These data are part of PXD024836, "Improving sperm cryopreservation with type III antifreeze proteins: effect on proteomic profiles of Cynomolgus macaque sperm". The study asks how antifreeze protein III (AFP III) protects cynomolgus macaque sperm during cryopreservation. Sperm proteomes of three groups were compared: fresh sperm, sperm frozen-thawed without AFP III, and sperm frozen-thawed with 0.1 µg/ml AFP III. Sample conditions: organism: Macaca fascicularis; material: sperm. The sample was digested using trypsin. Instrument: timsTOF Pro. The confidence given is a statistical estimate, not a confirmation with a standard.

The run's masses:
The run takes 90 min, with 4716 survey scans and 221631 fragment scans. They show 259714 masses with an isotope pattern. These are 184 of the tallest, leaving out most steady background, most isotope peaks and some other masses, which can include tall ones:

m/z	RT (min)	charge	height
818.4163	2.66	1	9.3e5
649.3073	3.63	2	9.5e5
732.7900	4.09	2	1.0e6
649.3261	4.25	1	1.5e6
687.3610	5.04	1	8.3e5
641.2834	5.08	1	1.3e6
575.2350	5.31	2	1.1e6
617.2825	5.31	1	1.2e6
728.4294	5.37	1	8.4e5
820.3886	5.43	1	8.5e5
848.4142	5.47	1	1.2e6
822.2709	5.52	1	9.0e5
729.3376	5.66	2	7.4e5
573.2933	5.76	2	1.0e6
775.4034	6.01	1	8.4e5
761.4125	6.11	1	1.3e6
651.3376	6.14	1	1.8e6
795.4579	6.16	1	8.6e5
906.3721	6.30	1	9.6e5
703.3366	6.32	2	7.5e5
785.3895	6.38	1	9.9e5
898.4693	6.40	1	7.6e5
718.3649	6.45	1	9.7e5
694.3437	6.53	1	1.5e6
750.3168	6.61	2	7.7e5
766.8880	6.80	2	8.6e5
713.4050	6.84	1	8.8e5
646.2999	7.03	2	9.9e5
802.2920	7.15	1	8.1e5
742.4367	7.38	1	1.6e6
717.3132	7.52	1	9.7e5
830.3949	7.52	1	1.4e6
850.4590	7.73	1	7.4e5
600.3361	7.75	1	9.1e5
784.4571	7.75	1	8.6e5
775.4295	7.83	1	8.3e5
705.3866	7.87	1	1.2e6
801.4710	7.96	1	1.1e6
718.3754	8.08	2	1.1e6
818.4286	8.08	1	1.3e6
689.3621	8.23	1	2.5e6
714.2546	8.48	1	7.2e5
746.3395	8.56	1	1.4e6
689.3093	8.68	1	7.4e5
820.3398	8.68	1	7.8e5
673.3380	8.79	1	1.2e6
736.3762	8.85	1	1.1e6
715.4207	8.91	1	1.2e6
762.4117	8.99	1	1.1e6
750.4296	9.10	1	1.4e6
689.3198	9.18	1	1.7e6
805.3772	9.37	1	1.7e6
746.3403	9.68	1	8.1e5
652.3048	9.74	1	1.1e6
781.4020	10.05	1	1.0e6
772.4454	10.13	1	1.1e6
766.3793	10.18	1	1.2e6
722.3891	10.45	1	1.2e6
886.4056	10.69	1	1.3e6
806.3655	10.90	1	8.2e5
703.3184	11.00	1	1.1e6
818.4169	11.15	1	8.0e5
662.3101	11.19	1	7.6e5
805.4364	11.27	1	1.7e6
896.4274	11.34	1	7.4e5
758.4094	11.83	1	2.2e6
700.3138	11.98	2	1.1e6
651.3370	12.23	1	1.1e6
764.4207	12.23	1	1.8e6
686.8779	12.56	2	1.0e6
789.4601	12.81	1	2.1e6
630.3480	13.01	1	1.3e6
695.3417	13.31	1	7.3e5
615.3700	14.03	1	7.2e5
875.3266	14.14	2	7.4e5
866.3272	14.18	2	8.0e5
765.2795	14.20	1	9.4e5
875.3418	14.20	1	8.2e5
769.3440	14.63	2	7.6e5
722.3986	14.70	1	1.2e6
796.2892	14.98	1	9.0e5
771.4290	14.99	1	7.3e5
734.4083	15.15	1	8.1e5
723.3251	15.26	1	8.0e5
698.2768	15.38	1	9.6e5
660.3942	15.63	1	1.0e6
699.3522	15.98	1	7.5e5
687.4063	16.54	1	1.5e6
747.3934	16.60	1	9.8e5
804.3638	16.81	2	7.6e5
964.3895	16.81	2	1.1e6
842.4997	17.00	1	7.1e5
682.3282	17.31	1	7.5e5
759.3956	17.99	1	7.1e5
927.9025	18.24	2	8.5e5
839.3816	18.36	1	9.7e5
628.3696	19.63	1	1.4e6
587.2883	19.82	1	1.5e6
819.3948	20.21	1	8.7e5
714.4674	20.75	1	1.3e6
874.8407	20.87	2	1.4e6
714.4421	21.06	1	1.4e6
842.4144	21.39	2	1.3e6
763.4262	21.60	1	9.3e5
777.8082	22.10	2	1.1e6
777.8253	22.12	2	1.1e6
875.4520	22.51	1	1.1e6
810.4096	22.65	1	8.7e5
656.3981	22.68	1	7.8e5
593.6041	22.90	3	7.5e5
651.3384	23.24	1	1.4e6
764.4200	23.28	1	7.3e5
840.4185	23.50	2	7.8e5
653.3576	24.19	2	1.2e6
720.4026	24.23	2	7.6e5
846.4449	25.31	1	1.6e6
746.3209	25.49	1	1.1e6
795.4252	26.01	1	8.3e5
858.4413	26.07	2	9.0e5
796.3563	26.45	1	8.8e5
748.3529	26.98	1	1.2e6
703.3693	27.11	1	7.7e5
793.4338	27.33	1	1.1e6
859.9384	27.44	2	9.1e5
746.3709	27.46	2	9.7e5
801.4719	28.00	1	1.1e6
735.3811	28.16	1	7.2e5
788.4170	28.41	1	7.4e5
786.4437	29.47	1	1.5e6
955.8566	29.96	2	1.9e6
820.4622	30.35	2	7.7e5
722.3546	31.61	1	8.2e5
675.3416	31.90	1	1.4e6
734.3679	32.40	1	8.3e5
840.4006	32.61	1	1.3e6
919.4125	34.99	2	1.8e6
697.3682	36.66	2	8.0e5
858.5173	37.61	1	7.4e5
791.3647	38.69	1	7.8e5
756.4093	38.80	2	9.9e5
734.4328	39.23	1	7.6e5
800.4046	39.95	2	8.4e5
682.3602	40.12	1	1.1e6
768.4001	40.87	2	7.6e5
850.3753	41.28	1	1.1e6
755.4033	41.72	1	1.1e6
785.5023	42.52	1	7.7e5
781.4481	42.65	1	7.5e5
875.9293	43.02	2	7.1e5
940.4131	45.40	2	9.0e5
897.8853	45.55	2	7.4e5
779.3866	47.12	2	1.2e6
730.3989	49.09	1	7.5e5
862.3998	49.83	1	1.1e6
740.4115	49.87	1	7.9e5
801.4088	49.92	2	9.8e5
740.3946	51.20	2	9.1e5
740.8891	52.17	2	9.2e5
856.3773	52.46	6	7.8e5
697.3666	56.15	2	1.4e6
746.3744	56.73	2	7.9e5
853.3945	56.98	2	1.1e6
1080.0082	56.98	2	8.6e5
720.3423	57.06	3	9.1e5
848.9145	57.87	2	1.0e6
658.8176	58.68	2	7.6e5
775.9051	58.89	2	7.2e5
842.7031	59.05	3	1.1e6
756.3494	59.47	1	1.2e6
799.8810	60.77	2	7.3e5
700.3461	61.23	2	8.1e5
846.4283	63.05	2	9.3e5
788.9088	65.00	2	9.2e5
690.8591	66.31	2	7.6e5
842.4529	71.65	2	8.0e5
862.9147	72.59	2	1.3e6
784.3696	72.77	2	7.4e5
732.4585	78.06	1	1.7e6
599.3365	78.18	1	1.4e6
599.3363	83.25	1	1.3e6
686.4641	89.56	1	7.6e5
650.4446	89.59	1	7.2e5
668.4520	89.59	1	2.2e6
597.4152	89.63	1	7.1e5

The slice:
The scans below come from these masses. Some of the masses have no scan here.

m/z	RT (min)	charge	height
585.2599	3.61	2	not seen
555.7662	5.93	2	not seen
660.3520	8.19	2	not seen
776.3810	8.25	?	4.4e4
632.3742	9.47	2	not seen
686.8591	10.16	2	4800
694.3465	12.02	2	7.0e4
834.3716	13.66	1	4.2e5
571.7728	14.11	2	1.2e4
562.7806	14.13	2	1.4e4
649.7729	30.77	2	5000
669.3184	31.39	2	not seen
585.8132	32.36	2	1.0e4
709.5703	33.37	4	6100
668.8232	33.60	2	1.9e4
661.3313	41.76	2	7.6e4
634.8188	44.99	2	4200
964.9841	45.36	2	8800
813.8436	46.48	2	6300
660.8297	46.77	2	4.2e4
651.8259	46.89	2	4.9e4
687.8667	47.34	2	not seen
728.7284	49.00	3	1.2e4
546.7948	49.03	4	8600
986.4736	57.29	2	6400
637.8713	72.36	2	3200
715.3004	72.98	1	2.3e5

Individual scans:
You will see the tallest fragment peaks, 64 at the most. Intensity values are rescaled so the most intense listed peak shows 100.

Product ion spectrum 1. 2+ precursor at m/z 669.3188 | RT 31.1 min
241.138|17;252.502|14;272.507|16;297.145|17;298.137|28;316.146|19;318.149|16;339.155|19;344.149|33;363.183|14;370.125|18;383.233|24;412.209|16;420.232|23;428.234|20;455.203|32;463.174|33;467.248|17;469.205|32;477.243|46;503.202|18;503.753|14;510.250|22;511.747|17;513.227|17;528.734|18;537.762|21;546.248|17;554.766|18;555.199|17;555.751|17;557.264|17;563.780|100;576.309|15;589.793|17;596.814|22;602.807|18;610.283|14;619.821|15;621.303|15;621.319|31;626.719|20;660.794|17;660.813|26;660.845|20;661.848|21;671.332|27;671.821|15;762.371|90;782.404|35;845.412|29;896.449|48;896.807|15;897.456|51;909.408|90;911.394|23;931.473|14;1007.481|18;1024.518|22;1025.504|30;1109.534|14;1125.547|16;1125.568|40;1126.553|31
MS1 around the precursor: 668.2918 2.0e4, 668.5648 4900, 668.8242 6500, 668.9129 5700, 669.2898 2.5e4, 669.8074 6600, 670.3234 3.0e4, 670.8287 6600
Putative peptide: IDSLM[Oxidation]N[Deamidated]AVGC[Carbamidomethyl]LK
Reliability: very likely
Assigned peaks: 298.14 = b3-H2O | 316.15 = b3 | 455.20 = y8 2+ | 477.24 = y4 | 511.75 = y9 2+ | 576.31 = y5 | 762.37 = y7 | 845.41 = y8-CH4SO | 909.41 = y8

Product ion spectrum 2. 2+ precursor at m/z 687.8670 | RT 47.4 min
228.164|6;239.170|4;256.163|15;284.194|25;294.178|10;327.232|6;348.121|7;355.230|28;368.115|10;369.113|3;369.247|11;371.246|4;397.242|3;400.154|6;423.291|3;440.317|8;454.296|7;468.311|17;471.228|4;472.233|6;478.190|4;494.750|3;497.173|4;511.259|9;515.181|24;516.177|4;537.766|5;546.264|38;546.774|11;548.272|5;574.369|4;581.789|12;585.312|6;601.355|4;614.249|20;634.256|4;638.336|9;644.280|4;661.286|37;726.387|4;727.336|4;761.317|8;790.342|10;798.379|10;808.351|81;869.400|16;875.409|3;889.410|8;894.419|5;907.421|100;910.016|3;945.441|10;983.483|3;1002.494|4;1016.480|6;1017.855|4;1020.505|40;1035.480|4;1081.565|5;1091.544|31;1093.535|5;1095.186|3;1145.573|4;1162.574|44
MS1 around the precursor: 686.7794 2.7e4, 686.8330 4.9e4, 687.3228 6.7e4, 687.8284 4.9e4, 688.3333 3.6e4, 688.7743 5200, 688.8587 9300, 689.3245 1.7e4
Putative peptide: VLAAIVFDHDFK
Reliability: near certain
Assigned peaks: 256.16 = LAA internal | 284.19 = b3 | 294.18 = y2 | 355.23 = b4 | 368.12 = DHD internal | 369.25 = LAAI internal | 400.15 = FDH internal | 440.32 = a5 | 468.31 = b5 | 515.18 = FDHD internal | 537.77 = y9-NH3 2+ | 546.26 = y4 | 581.79 = y10 2+ | 638.34 = y11 2+ | 661.29 = y5 | 790.34 = y6-H2O | 808.35 = y6 | 889.41 = y7-H2O | 907.42 = y7 | 1002.49 = y8-H2O | 1020.51 = y8 | 1081.57 = b10 | 1091.54 = y9 | 1162.57 = y10

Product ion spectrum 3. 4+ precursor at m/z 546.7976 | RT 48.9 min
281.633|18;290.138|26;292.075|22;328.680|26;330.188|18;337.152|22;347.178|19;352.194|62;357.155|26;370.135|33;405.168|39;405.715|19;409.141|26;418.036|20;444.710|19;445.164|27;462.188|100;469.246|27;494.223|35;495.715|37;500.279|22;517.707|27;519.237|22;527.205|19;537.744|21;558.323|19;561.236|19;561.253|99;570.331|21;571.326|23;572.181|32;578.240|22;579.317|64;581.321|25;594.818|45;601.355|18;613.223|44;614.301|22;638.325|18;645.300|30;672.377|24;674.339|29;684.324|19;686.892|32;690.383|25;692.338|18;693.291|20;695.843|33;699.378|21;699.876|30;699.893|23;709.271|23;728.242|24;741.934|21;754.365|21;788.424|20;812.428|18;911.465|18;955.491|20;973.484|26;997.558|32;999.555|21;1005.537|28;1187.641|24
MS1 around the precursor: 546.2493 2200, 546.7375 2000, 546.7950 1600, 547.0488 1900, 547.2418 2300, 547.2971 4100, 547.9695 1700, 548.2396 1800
Putative peptide: ITHVQFNPIHPIIIVGDDR
Reliability: near certain
Assigned peaks: 290.14 = y2 | 352.19 = b3 | 405.17 = y3 | 445.16 = y4-NH3 | 462.19 = y4 | 469.25 = b8 2+ | 561.25 = y5 | 579.32 = b5 | 674.34 = y6 | 690.38 = b12-H2O 2+ | 699.38 = b12 2+ | 699.88 = b12 2+ M+1 | 997.56 = y9 | 1005.54 = b18 2+

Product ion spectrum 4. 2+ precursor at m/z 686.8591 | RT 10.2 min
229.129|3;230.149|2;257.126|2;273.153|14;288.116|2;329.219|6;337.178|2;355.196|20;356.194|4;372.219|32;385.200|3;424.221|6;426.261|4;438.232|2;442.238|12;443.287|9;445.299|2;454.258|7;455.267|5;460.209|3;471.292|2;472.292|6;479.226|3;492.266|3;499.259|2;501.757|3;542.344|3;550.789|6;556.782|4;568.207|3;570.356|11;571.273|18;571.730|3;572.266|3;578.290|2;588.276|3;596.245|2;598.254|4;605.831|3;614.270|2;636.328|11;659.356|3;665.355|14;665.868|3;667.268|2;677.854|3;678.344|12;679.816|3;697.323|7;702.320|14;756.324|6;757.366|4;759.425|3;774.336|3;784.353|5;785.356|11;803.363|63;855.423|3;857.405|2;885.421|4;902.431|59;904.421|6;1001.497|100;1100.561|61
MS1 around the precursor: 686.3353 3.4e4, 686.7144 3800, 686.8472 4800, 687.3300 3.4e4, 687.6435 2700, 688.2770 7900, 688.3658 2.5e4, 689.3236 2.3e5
Putative peptide: TK[Carbamyl]VVVTMEHSAK
Reliability: very likely
Assigned peaks: 273.15 = b2 | 355.20 = b3-NH3 | 372.22 = b3 | 424.22 = y4-H2O | 442.24 = y4 | 454.26 = b4-NH3 | 471.29 = b4 | 550.79 = y10 2+ | 570.36 = b5 | 571.27 = y5 | 578.29 = b10 2+ | 636.33 = y11 2+ | 677.85 = precursor-H2O 2+ | 678.34 = precursor-NH3 2+ | 702.32 = y6 | 785.36 = y7-H2O | 803.36 = y7 | 902.43 = y8 | 1001.50 = y9 | 1100.56 = y10

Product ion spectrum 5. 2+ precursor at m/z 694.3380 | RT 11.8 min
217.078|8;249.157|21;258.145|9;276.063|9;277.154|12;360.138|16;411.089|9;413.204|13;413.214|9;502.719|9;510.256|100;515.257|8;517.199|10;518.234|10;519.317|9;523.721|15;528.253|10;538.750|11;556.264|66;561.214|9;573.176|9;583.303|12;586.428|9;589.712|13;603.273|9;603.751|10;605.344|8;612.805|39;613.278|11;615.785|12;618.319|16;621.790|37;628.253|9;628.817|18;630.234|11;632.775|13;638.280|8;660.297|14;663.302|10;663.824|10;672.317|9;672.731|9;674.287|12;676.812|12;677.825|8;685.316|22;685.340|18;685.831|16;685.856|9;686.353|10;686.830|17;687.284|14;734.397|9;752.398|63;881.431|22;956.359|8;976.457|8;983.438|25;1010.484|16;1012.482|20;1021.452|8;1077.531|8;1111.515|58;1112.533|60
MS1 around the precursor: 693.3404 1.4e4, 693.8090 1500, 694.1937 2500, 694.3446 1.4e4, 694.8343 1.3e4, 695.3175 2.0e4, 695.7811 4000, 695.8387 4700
Putative peptide: YITEENKPHEK
Reliability: near certain
Assigned peaks: 249.16 = a2 | 258.15 = y2-H2O | 277.15 = b2 | 360.14 = TEE internal | 413.21 = y3 | 510.26 = y4 | 556.26 = y9 2+ | 612.81 = y10 2+ | 685.34 = precursor-H2O 2+ | 685.83 = precursor-NH3 2+ | 734.40 = y6-H2O | 752.40 = y6 | 881.43 = y7 | 1010.48 = y8 | 1111.52 = y9 | 1112.53 = b9

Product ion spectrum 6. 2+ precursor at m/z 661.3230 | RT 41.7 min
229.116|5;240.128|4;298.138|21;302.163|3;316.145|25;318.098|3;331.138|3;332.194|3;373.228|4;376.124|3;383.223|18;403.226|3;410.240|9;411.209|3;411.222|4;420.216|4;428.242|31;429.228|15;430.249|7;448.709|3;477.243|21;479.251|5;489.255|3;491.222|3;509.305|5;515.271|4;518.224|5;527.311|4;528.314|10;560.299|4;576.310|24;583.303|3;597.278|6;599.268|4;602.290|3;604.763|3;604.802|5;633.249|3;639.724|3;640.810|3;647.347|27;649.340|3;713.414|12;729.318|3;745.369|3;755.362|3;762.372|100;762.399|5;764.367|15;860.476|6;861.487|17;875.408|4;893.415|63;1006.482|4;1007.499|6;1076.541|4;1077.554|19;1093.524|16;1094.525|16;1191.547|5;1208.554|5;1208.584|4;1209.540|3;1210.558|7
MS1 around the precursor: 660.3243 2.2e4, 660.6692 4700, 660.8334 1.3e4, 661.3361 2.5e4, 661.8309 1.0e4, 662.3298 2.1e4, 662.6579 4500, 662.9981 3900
Against scan 1, the neutral mass is about 15.99 Da lighter. Shared peaks include scan 1's b3, y4, y5 and y7. Shifted by that mass: that scan's y8 to 893.42.
Putative peptide: IDSLMN[Deamidated]AVGC[Carbamidomethyl]LK
Reliability: near certain
Assigned peaks: 229.12 = b2 | 298.14 = b3-H2O | 316.15 = b3 | 331.14 = GC[Carbamidomethyl]L internal | 411.22 = b4-H2O | 429.23 = b4 | 477.24 = y4 | 576.31 = y5 | 647.35 = y6 | 762.37 = y7 | 893.42 = y8 | 1006.48 = y9 | 1093.52 = y10 | 1094.53 = y10 M+1 | 1208.55 = y11

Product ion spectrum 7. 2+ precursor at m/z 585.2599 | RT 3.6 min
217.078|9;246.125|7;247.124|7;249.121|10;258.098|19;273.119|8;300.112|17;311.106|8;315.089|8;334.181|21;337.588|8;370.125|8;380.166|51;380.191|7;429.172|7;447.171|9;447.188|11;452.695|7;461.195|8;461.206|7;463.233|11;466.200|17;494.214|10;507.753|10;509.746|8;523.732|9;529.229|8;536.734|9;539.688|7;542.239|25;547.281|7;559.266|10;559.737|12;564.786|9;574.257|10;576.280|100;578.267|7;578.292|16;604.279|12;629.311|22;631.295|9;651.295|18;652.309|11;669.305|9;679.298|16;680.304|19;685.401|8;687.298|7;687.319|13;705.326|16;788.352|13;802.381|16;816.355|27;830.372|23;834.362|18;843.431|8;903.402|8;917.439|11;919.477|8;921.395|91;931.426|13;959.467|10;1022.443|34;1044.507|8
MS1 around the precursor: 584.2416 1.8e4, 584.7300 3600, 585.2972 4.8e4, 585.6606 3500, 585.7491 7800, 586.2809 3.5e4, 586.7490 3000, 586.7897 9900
Putative peptide: FTSEEPVHHS
Reliability: near certain
Assigned peaks: 217.08 = SE internal | 249.12 = b2 | 380.17 = y3 | 447.19 = b4-H2O | 461.21 = y8 2+ | 523.73 = b9-H2O 2+ | 576.28 = y5 | 687.32 = y6-H2O | 705.33 = y6 | 816.36 = y7-H2O | 834.36 = y7 | 903.40 = y8-H2O | 921.40 = y8 | 1022.44 = y9

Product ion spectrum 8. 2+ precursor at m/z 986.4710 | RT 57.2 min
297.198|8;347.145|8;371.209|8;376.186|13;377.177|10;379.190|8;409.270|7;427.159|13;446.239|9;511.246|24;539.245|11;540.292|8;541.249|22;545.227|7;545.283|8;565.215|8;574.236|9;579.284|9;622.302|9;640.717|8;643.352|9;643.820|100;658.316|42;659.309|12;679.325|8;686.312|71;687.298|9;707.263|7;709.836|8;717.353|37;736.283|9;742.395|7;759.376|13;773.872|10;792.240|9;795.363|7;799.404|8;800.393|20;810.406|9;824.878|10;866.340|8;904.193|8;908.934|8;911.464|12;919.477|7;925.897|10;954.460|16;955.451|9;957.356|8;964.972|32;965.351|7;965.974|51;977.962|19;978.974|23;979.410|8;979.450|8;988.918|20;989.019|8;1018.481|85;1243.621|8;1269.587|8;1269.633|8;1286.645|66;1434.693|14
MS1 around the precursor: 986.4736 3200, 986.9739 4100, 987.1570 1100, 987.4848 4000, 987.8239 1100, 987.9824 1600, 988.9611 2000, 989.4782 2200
Putative peptide: LFDYFPK[Carbamyl]PYPNTEAAR
Reliability: toss-up
Assigned peaks: 376.19 = b3 | 446.24 = y4 | 539.25 = b4 | 579.28 = YFPK[Carbamyl] internal | 643.82 = y11 2+ | 658.32 = a5 | 686.31 = b5 | 717.35 = y12 2+ | 954.46 = b7 | 977.96 = precursor-NH3 2+ | 1018.48 = y9 | 1269.63 = y11-NH3 | 1286.65 = y11

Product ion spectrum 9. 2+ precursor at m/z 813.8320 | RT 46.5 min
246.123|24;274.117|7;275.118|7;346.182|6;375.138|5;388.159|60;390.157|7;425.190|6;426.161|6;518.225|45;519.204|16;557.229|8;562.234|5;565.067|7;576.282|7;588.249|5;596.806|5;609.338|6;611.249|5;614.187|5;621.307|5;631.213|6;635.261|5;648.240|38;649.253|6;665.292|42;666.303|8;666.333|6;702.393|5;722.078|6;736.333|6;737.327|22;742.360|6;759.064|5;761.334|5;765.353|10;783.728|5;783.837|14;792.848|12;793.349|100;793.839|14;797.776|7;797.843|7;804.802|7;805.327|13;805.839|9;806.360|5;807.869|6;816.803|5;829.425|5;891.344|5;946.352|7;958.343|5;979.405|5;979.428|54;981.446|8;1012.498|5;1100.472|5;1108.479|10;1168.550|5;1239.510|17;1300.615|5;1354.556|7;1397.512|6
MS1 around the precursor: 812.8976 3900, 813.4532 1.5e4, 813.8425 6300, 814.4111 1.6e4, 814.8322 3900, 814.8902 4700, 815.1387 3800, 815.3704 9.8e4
Putative peptide: C[Carbamidomethyl]INMEWGAFGDNGR
Reliability: near certain
Assigned peaks: 246.12 = a2 | 274.12 = b2 | 346.18 = y3 | 388.16 = b3 | 518.23 = y5 | 519.20 = b4 | 611.25 = y11-H2O 2+ | 631.21 = b5-NH3 | 648.24 = b5 | 665.29 = y6 | 736.33 = y7 | 793.35 = y8 | 805.33 = precursor-NH3 2+ | 891.34 = b7 | 979.43 = y9 | 1108.48 = y10 | 1239.51 = y11

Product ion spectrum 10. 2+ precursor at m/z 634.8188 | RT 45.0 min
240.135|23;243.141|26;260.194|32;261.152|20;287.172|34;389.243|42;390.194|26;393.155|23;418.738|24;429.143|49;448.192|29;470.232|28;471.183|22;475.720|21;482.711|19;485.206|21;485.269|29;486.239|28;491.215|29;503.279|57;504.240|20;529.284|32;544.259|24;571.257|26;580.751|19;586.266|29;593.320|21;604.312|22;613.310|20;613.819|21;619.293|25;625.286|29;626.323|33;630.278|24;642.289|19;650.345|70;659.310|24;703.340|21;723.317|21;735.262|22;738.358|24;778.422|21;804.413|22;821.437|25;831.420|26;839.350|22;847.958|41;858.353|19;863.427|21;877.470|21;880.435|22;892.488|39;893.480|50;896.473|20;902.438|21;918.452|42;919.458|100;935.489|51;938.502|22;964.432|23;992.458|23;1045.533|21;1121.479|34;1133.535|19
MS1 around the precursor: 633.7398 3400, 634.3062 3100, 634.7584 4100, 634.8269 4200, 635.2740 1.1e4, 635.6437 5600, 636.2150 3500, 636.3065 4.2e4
Putative peptide: FWNK[Carbamyl]FLENK
Reliability: very likely
Assigned peaks: 243.14 = y4-H2O 2+ | 261.15 = y2 | 390.19 = y3 | 448.19 = b3 | 485.27 = y4-H2O | 503.28 = y4 | 504.24 = FLEN internal | 619.29 = b4 | 650.35 = y5 | 804.41 = y6-NH3 | 821.44 = y6 | 918.45 = y7-NH3 | 935.49 = y7

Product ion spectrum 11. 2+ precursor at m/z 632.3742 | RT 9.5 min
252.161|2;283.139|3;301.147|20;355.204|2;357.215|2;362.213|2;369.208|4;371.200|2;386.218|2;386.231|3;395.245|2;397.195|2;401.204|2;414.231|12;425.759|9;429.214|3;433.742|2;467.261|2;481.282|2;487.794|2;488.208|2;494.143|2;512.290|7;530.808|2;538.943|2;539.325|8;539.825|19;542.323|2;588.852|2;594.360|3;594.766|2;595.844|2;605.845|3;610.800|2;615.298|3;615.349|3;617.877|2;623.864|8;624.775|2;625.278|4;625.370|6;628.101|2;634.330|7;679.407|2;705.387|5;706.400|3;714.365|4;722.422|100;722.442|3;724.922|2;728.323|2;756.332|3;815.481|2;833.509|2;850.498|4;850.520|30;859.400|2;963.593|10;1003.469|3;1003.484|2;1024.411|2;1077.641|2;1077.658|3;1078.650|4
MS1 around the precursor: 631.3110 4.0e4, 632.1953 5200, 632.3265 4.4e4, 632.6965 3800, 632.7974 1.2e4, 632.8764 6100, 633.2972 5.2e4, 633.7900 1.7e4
Putative peptide: SVNIKPLVTHR
Reliability: near certain
Assigned peaks: 283.14 = b3-H2O | 301.15 = b3 | 414.23 = b4 | 425.76 = y7 2+ | 512.29 = y4 | 530.81 = y9-NH3 2+ | 539.33 = y9 2+ | 542.32 = b5 | 588.85 = y10 2+ | 623.86 = precursor-NH3 2+ | 625.37 = y5 | 705.39 = y6-NH3 | 722.42 = y6 | 833.51 = b8-H2O | 850.52 = y7 | 963.59 = y8 | 1077.66 = y9

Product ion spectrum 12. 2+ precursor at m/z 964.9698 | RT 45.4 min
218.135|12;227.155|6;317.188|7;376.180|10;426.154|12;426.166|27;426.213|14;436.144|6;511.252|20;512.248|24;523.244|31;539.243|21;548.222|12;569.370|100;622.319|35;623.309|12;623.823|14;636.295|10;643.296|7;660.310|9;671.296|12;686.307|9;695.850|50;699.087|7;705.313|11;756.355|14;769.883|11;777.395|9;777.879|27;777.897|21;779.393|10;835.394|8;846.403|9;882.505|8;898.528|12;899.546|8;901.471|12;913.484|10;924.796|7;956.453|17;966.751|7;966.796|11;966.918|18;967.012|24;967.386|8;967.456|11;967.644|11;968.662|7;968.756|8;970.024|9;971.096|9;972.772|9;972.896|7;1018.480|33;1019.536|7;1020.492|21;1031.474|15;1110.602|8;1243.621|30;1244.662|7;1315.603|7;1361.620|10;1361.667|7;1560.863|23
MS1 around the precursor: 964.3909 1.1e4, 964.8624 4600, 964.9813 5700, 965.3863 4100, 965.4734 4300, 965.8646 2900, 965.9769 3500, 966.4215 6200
Putative peptide: LFDYFPKPYPNTEAAR
Reliability: very likely
Assigned peaks: 317.19 = y3 | 376.18 = b3 | 511.25 = a4 | 539.24 = b4 | 622.32 = y11 2+ | 686.31 = b5 | 695.85 = y12 2+ | 956.45 = precursor-NH3 2+ | 1018.48 = y9 | 1243.62 = y11

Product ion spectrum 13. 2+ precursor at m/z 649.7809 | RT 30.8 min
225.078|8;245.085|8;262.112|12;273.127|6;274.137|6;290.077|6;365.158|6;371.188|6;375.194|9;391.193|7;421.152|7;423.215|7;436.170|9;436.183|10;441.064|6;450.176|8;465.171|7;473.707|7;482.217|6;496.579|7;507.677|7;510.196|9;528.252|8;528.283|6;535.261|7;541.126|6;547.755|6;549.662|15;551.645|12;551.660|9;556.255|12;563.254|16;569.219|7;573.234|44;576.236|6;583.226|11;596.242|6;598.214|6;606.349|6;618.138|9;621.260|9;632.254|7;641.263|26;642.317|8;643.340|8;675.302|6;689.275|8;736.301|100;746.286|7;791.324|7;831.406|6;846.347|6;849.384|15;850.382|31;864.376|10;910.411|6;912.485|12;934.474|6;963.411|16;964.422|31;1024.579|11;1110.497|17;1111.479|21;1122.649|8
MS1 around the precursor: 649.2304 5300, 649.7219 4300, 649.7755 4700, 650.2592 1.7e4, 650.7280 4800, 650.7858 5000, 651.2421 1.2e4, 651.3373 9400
Putative peptide: GMFNIYHC[Carbamidomethyl]EK
Reliability: near certain
Assigned peaks: 391.19 = NIY internal | 436.18 = y3 | 450.18 = b4 | 473.71 = y7-NH3 2+ | 482.22 = y7 2+ | 528.25 = NIYH internal | 535.26 = a5 | 563.25 = b5 | 573.23 = y4 | 641.26 = precursor-NH3 2+ | 736.30 = y5 | 846.35 = b7-NH3 | 849.38 = y6 | 1110.50 = y8

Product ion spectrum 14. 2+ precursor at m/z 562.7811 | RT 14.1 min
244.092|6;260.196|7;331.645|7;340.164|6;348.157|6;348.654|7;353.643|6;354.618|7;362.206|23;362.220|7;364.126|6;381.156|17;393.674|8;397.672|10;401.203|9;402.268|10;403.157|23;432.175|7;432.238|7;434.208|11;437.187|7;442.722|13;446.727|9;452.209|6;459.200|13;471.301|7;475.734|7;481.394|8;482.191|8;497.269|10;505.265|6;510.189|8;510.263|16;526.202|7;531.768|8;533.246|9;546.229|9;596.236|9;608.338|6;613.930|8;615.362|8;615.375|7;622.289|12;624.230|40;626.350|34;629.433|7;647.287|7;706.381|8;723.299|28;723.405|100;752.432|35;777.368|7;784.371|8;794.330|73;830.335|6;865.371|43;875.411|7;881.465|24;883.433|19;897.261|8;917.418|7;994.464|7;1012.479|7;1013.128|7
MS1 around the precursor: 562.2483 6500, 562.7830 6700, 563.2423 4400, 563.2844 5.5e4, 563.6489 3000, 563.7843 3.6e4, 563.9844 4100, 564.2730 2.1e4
Putative peptide: DQEHNVAALK
Reliability: near certain
Assigned peaks: 244.09 = b2 | 260.20 = y2 | 353.64 = b6-NH3 2+ | 397.67 = b7 2+ | 402.27 = y4 | 432.24 = y8-H2O 2+ | 482.19 = a4 | 505.27 = y9 2+ | 510.19 = b4 | 596.24 = a5 | 615.38 = y6 | 624.23 = b5 | 723.30 = b6 | 752.43 = y7 | 794.33 = b7 | 865.37 = b8 | 881.47 = y8

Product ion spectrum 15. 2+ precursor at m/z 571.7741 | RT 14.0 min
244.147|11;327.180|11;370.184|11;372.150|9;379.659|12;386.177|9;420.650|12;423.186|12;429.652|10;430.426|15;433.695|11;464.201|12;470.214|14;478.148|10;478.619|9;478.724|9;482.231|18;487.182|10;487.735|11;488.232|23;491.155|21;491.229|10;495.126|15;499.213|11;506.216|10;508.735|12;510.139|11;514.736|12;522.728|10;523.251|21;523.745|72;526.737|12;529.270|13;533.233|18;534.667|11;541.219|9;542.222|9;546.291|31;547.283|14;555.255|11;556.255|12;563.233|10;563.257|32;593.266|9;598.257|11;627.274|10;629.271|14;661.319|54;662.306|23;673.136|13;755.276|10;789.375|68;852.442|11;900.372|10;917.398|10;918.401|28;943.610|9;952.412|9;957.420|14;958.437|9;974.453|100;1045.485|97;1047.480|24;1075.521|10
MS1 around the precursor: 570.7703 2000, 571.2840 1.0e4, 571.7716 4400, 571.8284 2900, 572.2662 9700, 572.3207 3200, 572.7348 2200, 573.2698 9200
Putative peptide: PAGQQDQDRK
Reliability: near certain
Assigned peaks: 478.72 = y8-H2O 2+ | 482.23 = b5 | 487.74 = y8 2+ | 514.74 = y9-NH3 2+ | 523.25 = y9 2+ | 529.27 = y4-NH3 | 546.29 = y4 | 563.26 = precursor-NH3 2+ | 661.32 = y5 | 789.38 = y6 | 957.42 = y8-NH3 | 974.45 = y8 | 1045.49 = y9

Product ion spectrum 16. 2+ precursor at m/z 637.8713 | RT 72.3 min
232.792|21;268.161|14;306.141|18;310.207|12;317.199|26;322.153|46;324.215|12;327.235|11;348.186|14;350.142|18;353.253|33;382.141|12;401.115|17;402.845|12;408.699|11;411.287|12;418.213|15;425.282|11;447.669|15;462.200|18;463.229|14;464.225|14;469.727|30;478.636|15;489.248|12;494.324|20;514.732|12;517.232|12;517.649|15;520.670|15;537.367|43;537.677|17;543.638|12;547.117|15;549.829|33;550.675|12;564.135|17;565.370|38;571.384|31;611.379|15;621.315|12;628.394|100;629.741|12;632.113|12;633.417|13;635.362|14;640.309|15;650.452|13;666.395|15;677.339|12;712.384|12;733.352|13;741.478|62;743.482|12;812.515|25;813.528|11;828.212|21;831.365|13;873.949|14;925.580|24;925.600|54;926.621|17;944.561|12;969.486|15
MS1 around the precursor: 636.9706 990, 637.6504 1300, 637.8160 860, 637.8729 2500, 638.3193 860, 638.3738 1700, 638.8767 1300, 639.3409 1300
Putative peptide: WYLAIGPLLTK
Reliability: near certain
Assigned peaks: 268.16 = IGP internal | 322.15 = a2 | 348.19 = YLA internal | 350.14 = b2 | 463.23 = b3 | 628.39 = y6 | 741.48 = y7 | 812.52 = y8 | 925.60 = y9

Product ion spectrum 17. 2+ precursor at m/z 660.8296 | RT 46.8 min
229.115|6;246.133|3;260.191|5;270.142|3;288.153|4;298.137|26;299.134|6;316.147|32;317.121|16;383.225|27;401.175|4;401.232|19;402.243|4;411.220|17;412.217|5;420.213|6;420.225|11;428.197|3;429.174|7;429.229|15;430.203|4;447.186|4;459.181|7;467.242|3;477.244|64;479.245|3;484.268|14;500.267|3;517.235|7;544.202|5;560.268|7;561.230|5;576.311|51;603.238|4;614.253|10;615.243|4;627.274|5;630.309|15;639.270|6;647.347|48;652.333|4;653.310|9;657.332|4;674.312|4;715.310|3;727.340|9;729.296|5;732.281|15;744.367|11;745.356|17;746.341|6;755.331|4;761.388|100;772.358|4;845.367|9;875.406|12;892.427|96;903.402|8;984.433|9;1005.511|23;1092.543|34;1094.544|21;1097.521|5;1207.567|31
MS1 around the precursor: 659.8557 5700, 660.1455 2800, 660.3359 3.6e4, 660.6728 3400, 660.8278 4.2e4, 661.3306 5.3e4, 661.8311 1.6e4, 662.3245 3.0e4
Against scan 6, this peptide measures about 0.99 Da lighter. Shared peaks include scan 6's b2, b3, b4, y4, y5 and y6. Shifted by that mass: that scan's y7 to 761.39, y8 to 892.43, y9 to 1005.51, y10 to 1092.54, y11 to 1207.57.
Putative peptide: IDSLMNAVGC[Carbamidomethyl]LK
Reliability: near certain
Assigned peaks: 229.12 = b2 | 260.19 = y2 | 288.15 = a3 | 298.14 = b3-H2O | 316.15 = b3 | 401.23 = a4 | 411.22 = b4-H2O | 420.23 = y3 | 429.23 = b4 | 447.19 = DSLM internal | 477.24 = y4 | 560.27 = b5 | 576.31 = y5 | 647.35 = y6 | 674.31 = b6 | 727.34 = b7-H2O | 744.37 = y7-NH3 | 761.39 = y7 | 875.41 = y8-NH3 | 892.43 = y8 | 1005.51 = y9 | 1092.54 = y10 | 1207.57 = y11

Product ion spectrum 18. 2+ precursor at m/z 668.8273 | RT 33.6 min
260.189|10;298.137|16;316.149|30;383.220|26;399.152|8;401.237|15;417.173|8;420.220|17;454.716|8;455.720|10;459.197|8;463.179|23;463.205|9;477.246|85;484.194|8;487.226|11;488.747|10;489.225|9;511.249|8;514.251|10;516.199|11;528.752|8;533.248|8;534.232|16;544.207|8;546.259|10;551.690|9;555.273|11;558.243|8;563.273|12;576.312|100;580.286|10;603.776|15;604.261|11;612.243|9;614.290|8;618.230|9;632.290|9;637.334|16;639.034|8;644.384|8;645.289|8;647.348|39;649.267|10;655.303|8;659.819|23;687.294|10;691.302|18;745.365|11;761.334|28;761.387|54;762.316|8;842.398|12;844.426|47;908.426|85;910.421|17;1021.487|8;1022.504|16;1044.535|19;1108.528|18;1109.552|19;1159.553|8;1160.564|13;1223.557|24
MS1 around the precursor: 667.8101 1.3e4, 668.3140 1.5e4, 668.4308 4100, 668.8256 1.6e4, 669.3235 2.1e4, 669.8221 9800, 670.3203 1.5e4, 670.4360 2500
Relative to scan 1, this peptide measures about 0.98 Da lighter. The peaks in common include scan 1's b3, y4 and y5. Shifted by that mass, divided by the ion's charge: that scan's y7 to 761.39, y8 to 908.43, y8 2+ to 454.72, y9 2+ to 511.25.
Putative peptide: IDSLM[Oxidation]NAVGC[Carbamidomethyl]LK
Reliability: near certain
Assigned peaks: 260.19 = y2 | 298.14 = b3-H2O | 316.15 = b3 | 420.22 = y3 | 454.72 = y8 2+ | 463.18 = DSLM[Oxidation] internal | 477.25 = y4 | 511.25 = y9 2+ | 546.26 = y10-NH3 2+ | 558.24 = b5-H2O | 576.31 = y5 | 603.78 = y11-NH3 2+ | 647.35 = y6 | 659.82 = precursor-H2O 2+ | 761.33 = b7 | 761.39 = y7 | 842.40 = b8-H2O | 844.43 = y8-CH4SO | 908.43 = y8 | 1021.49 = y9 | 1044.54 = y10-CH4SO | 1108.53 = y10 | 1223.56 = y11

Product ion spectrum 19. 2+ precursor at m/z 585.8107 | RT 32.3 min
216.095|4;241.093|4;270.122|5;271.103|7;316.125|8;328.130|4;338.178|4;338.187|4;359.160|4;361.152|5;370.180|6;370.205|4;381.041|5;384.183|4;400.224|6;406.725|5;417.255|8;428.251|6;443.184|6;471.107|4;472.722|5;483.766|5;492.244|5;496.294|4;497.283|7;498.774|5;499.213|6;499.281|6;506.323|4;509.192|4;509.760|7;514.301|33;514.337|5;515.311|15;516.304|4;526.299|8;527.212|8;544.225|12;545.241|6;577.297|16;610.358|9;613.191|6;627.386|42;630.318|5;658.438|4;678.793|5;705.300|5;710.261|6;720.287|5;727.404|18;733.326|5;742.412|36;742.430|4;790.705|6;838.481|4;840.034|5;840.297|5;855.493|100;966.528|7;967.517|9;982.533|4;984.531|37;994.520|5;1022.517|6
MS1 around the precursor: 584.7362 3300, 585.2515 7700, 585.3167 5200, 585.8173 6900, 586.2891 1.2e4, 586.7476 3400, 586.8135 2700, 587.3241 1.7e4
Putative peptide: WELDLPNRK
Reliability: near certain
Assigned peaks: 316.13 = b2 | 400.22 = y3-NH3 | 417.26 = y3 | 428.25 = y7 2+ | 483.77 = y8-H2O 2+ | 496.29 = y4-H2O | 514.30 = y4 | 577.30 = precursor-NH3 2+ | 610.36 = y5-NH3 | 627.39 = y5 | 742.41 = y6 | 855.49 = y7 | 966.53 = y8-H2O | 967.52 = y8-NH3 | 984.53 = y8

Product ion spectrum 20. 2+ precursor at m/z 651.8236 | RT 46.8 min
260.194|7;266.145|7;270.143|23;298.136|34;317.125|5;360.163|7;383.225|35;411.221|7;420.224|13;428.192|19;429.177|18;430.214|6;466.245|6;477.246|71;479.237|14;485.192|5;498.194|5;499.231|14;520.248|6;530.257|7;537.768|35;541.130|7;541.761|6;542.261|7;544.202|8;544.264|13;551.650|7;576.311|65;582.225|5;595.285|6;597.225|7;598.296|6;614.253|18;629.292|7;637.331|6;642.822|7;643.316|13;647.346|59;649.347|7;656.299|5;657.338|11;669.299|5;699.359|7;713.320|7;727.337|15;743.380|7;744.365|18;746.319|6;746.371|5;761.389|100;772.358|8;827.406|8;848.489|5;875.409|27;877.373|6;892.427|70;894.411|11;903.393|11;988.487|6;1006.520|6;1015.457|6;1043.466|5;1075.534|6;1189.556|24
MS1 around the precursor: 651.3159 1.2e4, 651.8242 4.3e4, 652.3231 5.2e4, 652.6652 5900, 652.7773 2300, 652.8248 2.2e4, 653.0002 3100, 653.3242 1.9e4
Relative to scan 17, the neutral mass is about 18.01 Da lighter. The peaks in common include scan 17's y2, y3, y4, y5, y6, y7 and y8. Moved by the same mass: scan 17's b3 to 298.14, b4 to 411.22, b5 to 542.26, b6 to 656.30, y11 to 1189.56.
Putative peptide: IDS[Dehydrated]LMNAVGC[Carbamidomethyl]LK
Reliability: likely
Lower-ranked matches: ID[Dehydrated]SLMNAVGC[Carbamidomethyl]LK, long shot
Assigned peaks for the leading candidate: 260.19 = y2 | 270.14 = a3 | 298.14 = b3 | 317.13 = MNA internal | 383.23 = a4 | 411.22 = b4 | 420.22 = y3 | 428.19 = S[Dehydrated]LMN internal | 429.18 = DS[Dehydrated]LM internal | 477.25 = y4 | 537.77 = y10 2+ | 542.26 = b5 | 576.31 = y5 | 595.29 = y11 2+ | 642.82 = precursor-H2O 2+ | 643.32 = precursor-NH3 2+ | 647.35 = y6 | 656.30 = b6 | 727.34 = b7 | 744.37 = y7-NH3 | 761.39 = y7 | 875.41 = y8-NH3 | 892.43 = y8 | 988.49 = y9-NH3 | 1189.56 = y11

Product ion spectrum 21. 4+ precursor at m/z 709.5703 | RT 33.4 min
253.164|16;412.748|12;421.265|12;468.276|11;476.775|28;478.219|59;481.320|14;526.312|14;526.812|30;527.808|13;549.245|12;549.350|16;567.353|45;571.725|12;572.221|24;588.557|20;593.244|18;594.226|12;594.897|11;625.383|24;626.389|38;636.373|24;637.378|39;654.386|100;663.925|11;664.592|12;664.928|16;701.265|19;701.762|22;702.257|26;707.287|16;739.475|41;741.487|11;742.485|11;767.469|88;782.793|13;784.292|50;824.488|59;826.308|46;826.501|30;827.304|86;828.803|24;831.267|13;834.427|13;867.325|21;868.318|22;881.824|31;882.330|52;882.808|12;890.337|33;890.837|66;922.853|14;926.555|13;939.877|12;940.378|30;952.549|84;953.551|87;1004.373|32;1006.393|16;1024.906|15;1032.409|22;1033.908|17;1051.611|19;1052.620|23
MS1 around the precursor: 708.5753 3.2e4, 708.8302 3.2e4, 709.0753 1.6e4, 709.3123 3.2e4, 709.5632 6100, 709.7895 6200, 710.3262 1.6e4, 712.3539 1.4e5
Putative peptide: IRPISSIGQVQSYM[Oxidation]EHYC[Trioxidation]NSSTDR
Reliability: long shot
Assigned peaks: 253.16 = b2-NH3 | 412.75 = b8 2+ | 476.78 = b9 2+ | 478.22 = y4 | 526.31 = b10 2+ | 549.35 = b5-H2O | 567.35 = b5 | 626.39 = a6 | 636.37 = b6-H2O | 654.39 = b6 | 739.48 = a7 | 767.47 = b7 | 824.49 = b8 | 828.80 = y13 2+ | 952.55 = b9 | 953.55 = b9 M+1 | 1006.39 = y16 2+ | 1051.61 = b10 | 1052.62 = b10 M+1

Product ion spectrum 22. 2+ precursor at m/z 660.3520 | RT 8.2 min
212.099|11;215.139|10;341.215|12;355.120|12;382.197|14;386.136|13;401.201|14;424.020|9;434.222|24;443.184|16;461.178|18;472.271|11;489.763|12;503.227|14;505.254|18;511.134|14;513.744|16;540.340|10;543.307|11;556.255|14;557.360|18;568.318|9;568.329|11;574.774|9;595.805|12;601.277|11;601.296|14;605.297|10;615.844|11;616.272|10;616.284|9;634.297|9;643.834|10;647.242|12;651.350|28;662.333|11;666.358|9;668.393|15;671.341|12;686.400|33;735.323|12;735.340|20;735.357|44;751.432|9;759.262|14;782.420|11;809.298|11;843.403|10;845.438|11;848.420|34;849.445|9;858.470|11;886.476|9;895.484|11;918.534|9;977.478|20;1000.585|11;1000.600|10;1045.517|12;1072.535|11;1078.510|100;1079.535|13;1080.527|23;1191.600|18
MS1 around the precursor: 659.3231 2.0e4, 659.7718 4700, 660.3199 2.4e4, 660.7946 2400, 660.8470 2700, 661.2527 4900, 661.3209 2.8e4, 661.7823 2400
Putative peptide: KITELTEAGETK
Reliability: near certain
Assigned peaks: 434.22 = y4 | 472.27 = b4 | 505.25 = y5 | 568.33 = b5-NH3 | 616.28 = y6-H2O | 634.30 = y6 | 651.35 = precursor-H2O 2+ | 668.39 = b6-H2O | 686.40 = b6 | 735.36 = y7 | 848.42 = y8 | 886.48 = b8 | 977.48 = y9 | 1072.54 = b10 | 1078.51 = y10 | 1191.60 = y11

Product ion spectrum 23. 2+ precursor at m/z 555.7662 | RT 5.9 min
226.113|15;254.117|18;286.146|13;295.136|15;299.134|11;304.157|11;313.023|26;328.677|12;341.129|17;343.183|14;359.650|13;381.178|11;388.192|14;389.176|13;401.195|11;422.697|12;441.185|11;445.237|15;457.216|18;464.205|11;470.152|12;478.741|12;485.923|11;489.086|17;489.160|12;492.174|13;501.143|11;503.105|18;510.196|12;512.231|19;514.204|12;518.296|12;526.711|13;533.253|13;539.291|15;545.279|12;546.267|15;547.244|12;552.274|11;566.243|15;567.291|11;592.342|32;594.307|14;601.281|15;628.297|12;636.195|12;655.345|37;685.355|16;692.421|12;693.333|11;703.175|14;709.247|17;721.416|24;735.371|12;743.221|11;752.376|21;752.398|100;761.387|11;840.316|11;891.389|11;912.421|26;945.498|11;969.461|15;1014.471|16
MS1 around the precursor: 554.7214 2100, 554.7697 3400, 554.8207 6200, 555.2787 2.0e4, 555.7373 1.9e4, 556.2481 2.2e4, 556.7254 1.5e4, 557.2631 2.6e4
Putative peptide: PTC[Carbamidomethyl]PHELTR
Reliability: near certain
Assigned peaks: 341.13 = b3-H2O | 518.30 = y4 | 655.35 = y5 | 735.37 = y6-NH3 | 752.40 = y6 | 912.42 = y7

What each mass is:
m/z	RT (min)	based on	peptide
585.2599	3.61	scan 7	FTSEEPVHHS
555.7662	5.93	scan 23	PTC[Carbamidomethyl]PHELTR
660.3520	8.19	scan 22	KITELTEAGETK
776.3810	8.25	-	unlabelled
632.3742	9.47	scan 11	SVNIKPLVTHR
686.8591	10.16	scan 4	TK[Carbamyl]VVVTMEHSAK
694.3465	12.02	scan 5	YITEENKPHEK
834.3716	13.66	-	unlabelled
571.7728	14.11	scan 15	PAGQQDQDRK
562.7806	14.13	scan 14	DQEHNVAALK
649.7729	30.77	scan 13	GMFNIYHC[Carbamidomethyl]EK
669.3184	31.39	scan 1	IDSLM[Oxidation]N[Deamidated]AVGC[Carbamidomethyl]LK
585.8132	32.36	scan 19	WELDLPNRK
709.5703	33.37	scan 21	IRPISSIGQVQSYM[Oxidation]EHYC[Trioxidation]NSSTDR (only a guess)
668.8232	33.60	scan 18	IDSLM[Oxidation]NAVGC[Carbamidomethyl]LK
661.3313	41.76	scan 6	IDSLMN[Deamidated]AVGC[Carbamidomethyl]LK
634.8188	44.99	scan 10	FWNK[Carbamyl]FLENK
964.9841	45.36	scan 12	LFDYFPKPYPNTEAAR
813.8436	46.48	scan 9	C[Carbamidomethyl]INMEWGAFGDNGR
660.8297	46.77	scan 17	IDSLMNAVGC[Carbamidomethyl]LK
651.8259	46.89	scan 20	IDS[Dehydrated]LMNAVGC[Carbamidomethyl]LK (site uncertain)
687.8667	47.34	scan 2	VLAAIVFDHDFK
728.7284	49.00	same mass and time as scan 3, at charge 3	ITHVQFNPIHPIIIVGDDR
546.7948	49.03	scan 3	ITHVQFNPIHPIIIVGDDR
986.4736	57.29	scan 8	LFDYFPK[Carbamyl]PYPNTEAAR (only a guess)
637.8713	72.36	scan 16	WYLAIGPLLTK
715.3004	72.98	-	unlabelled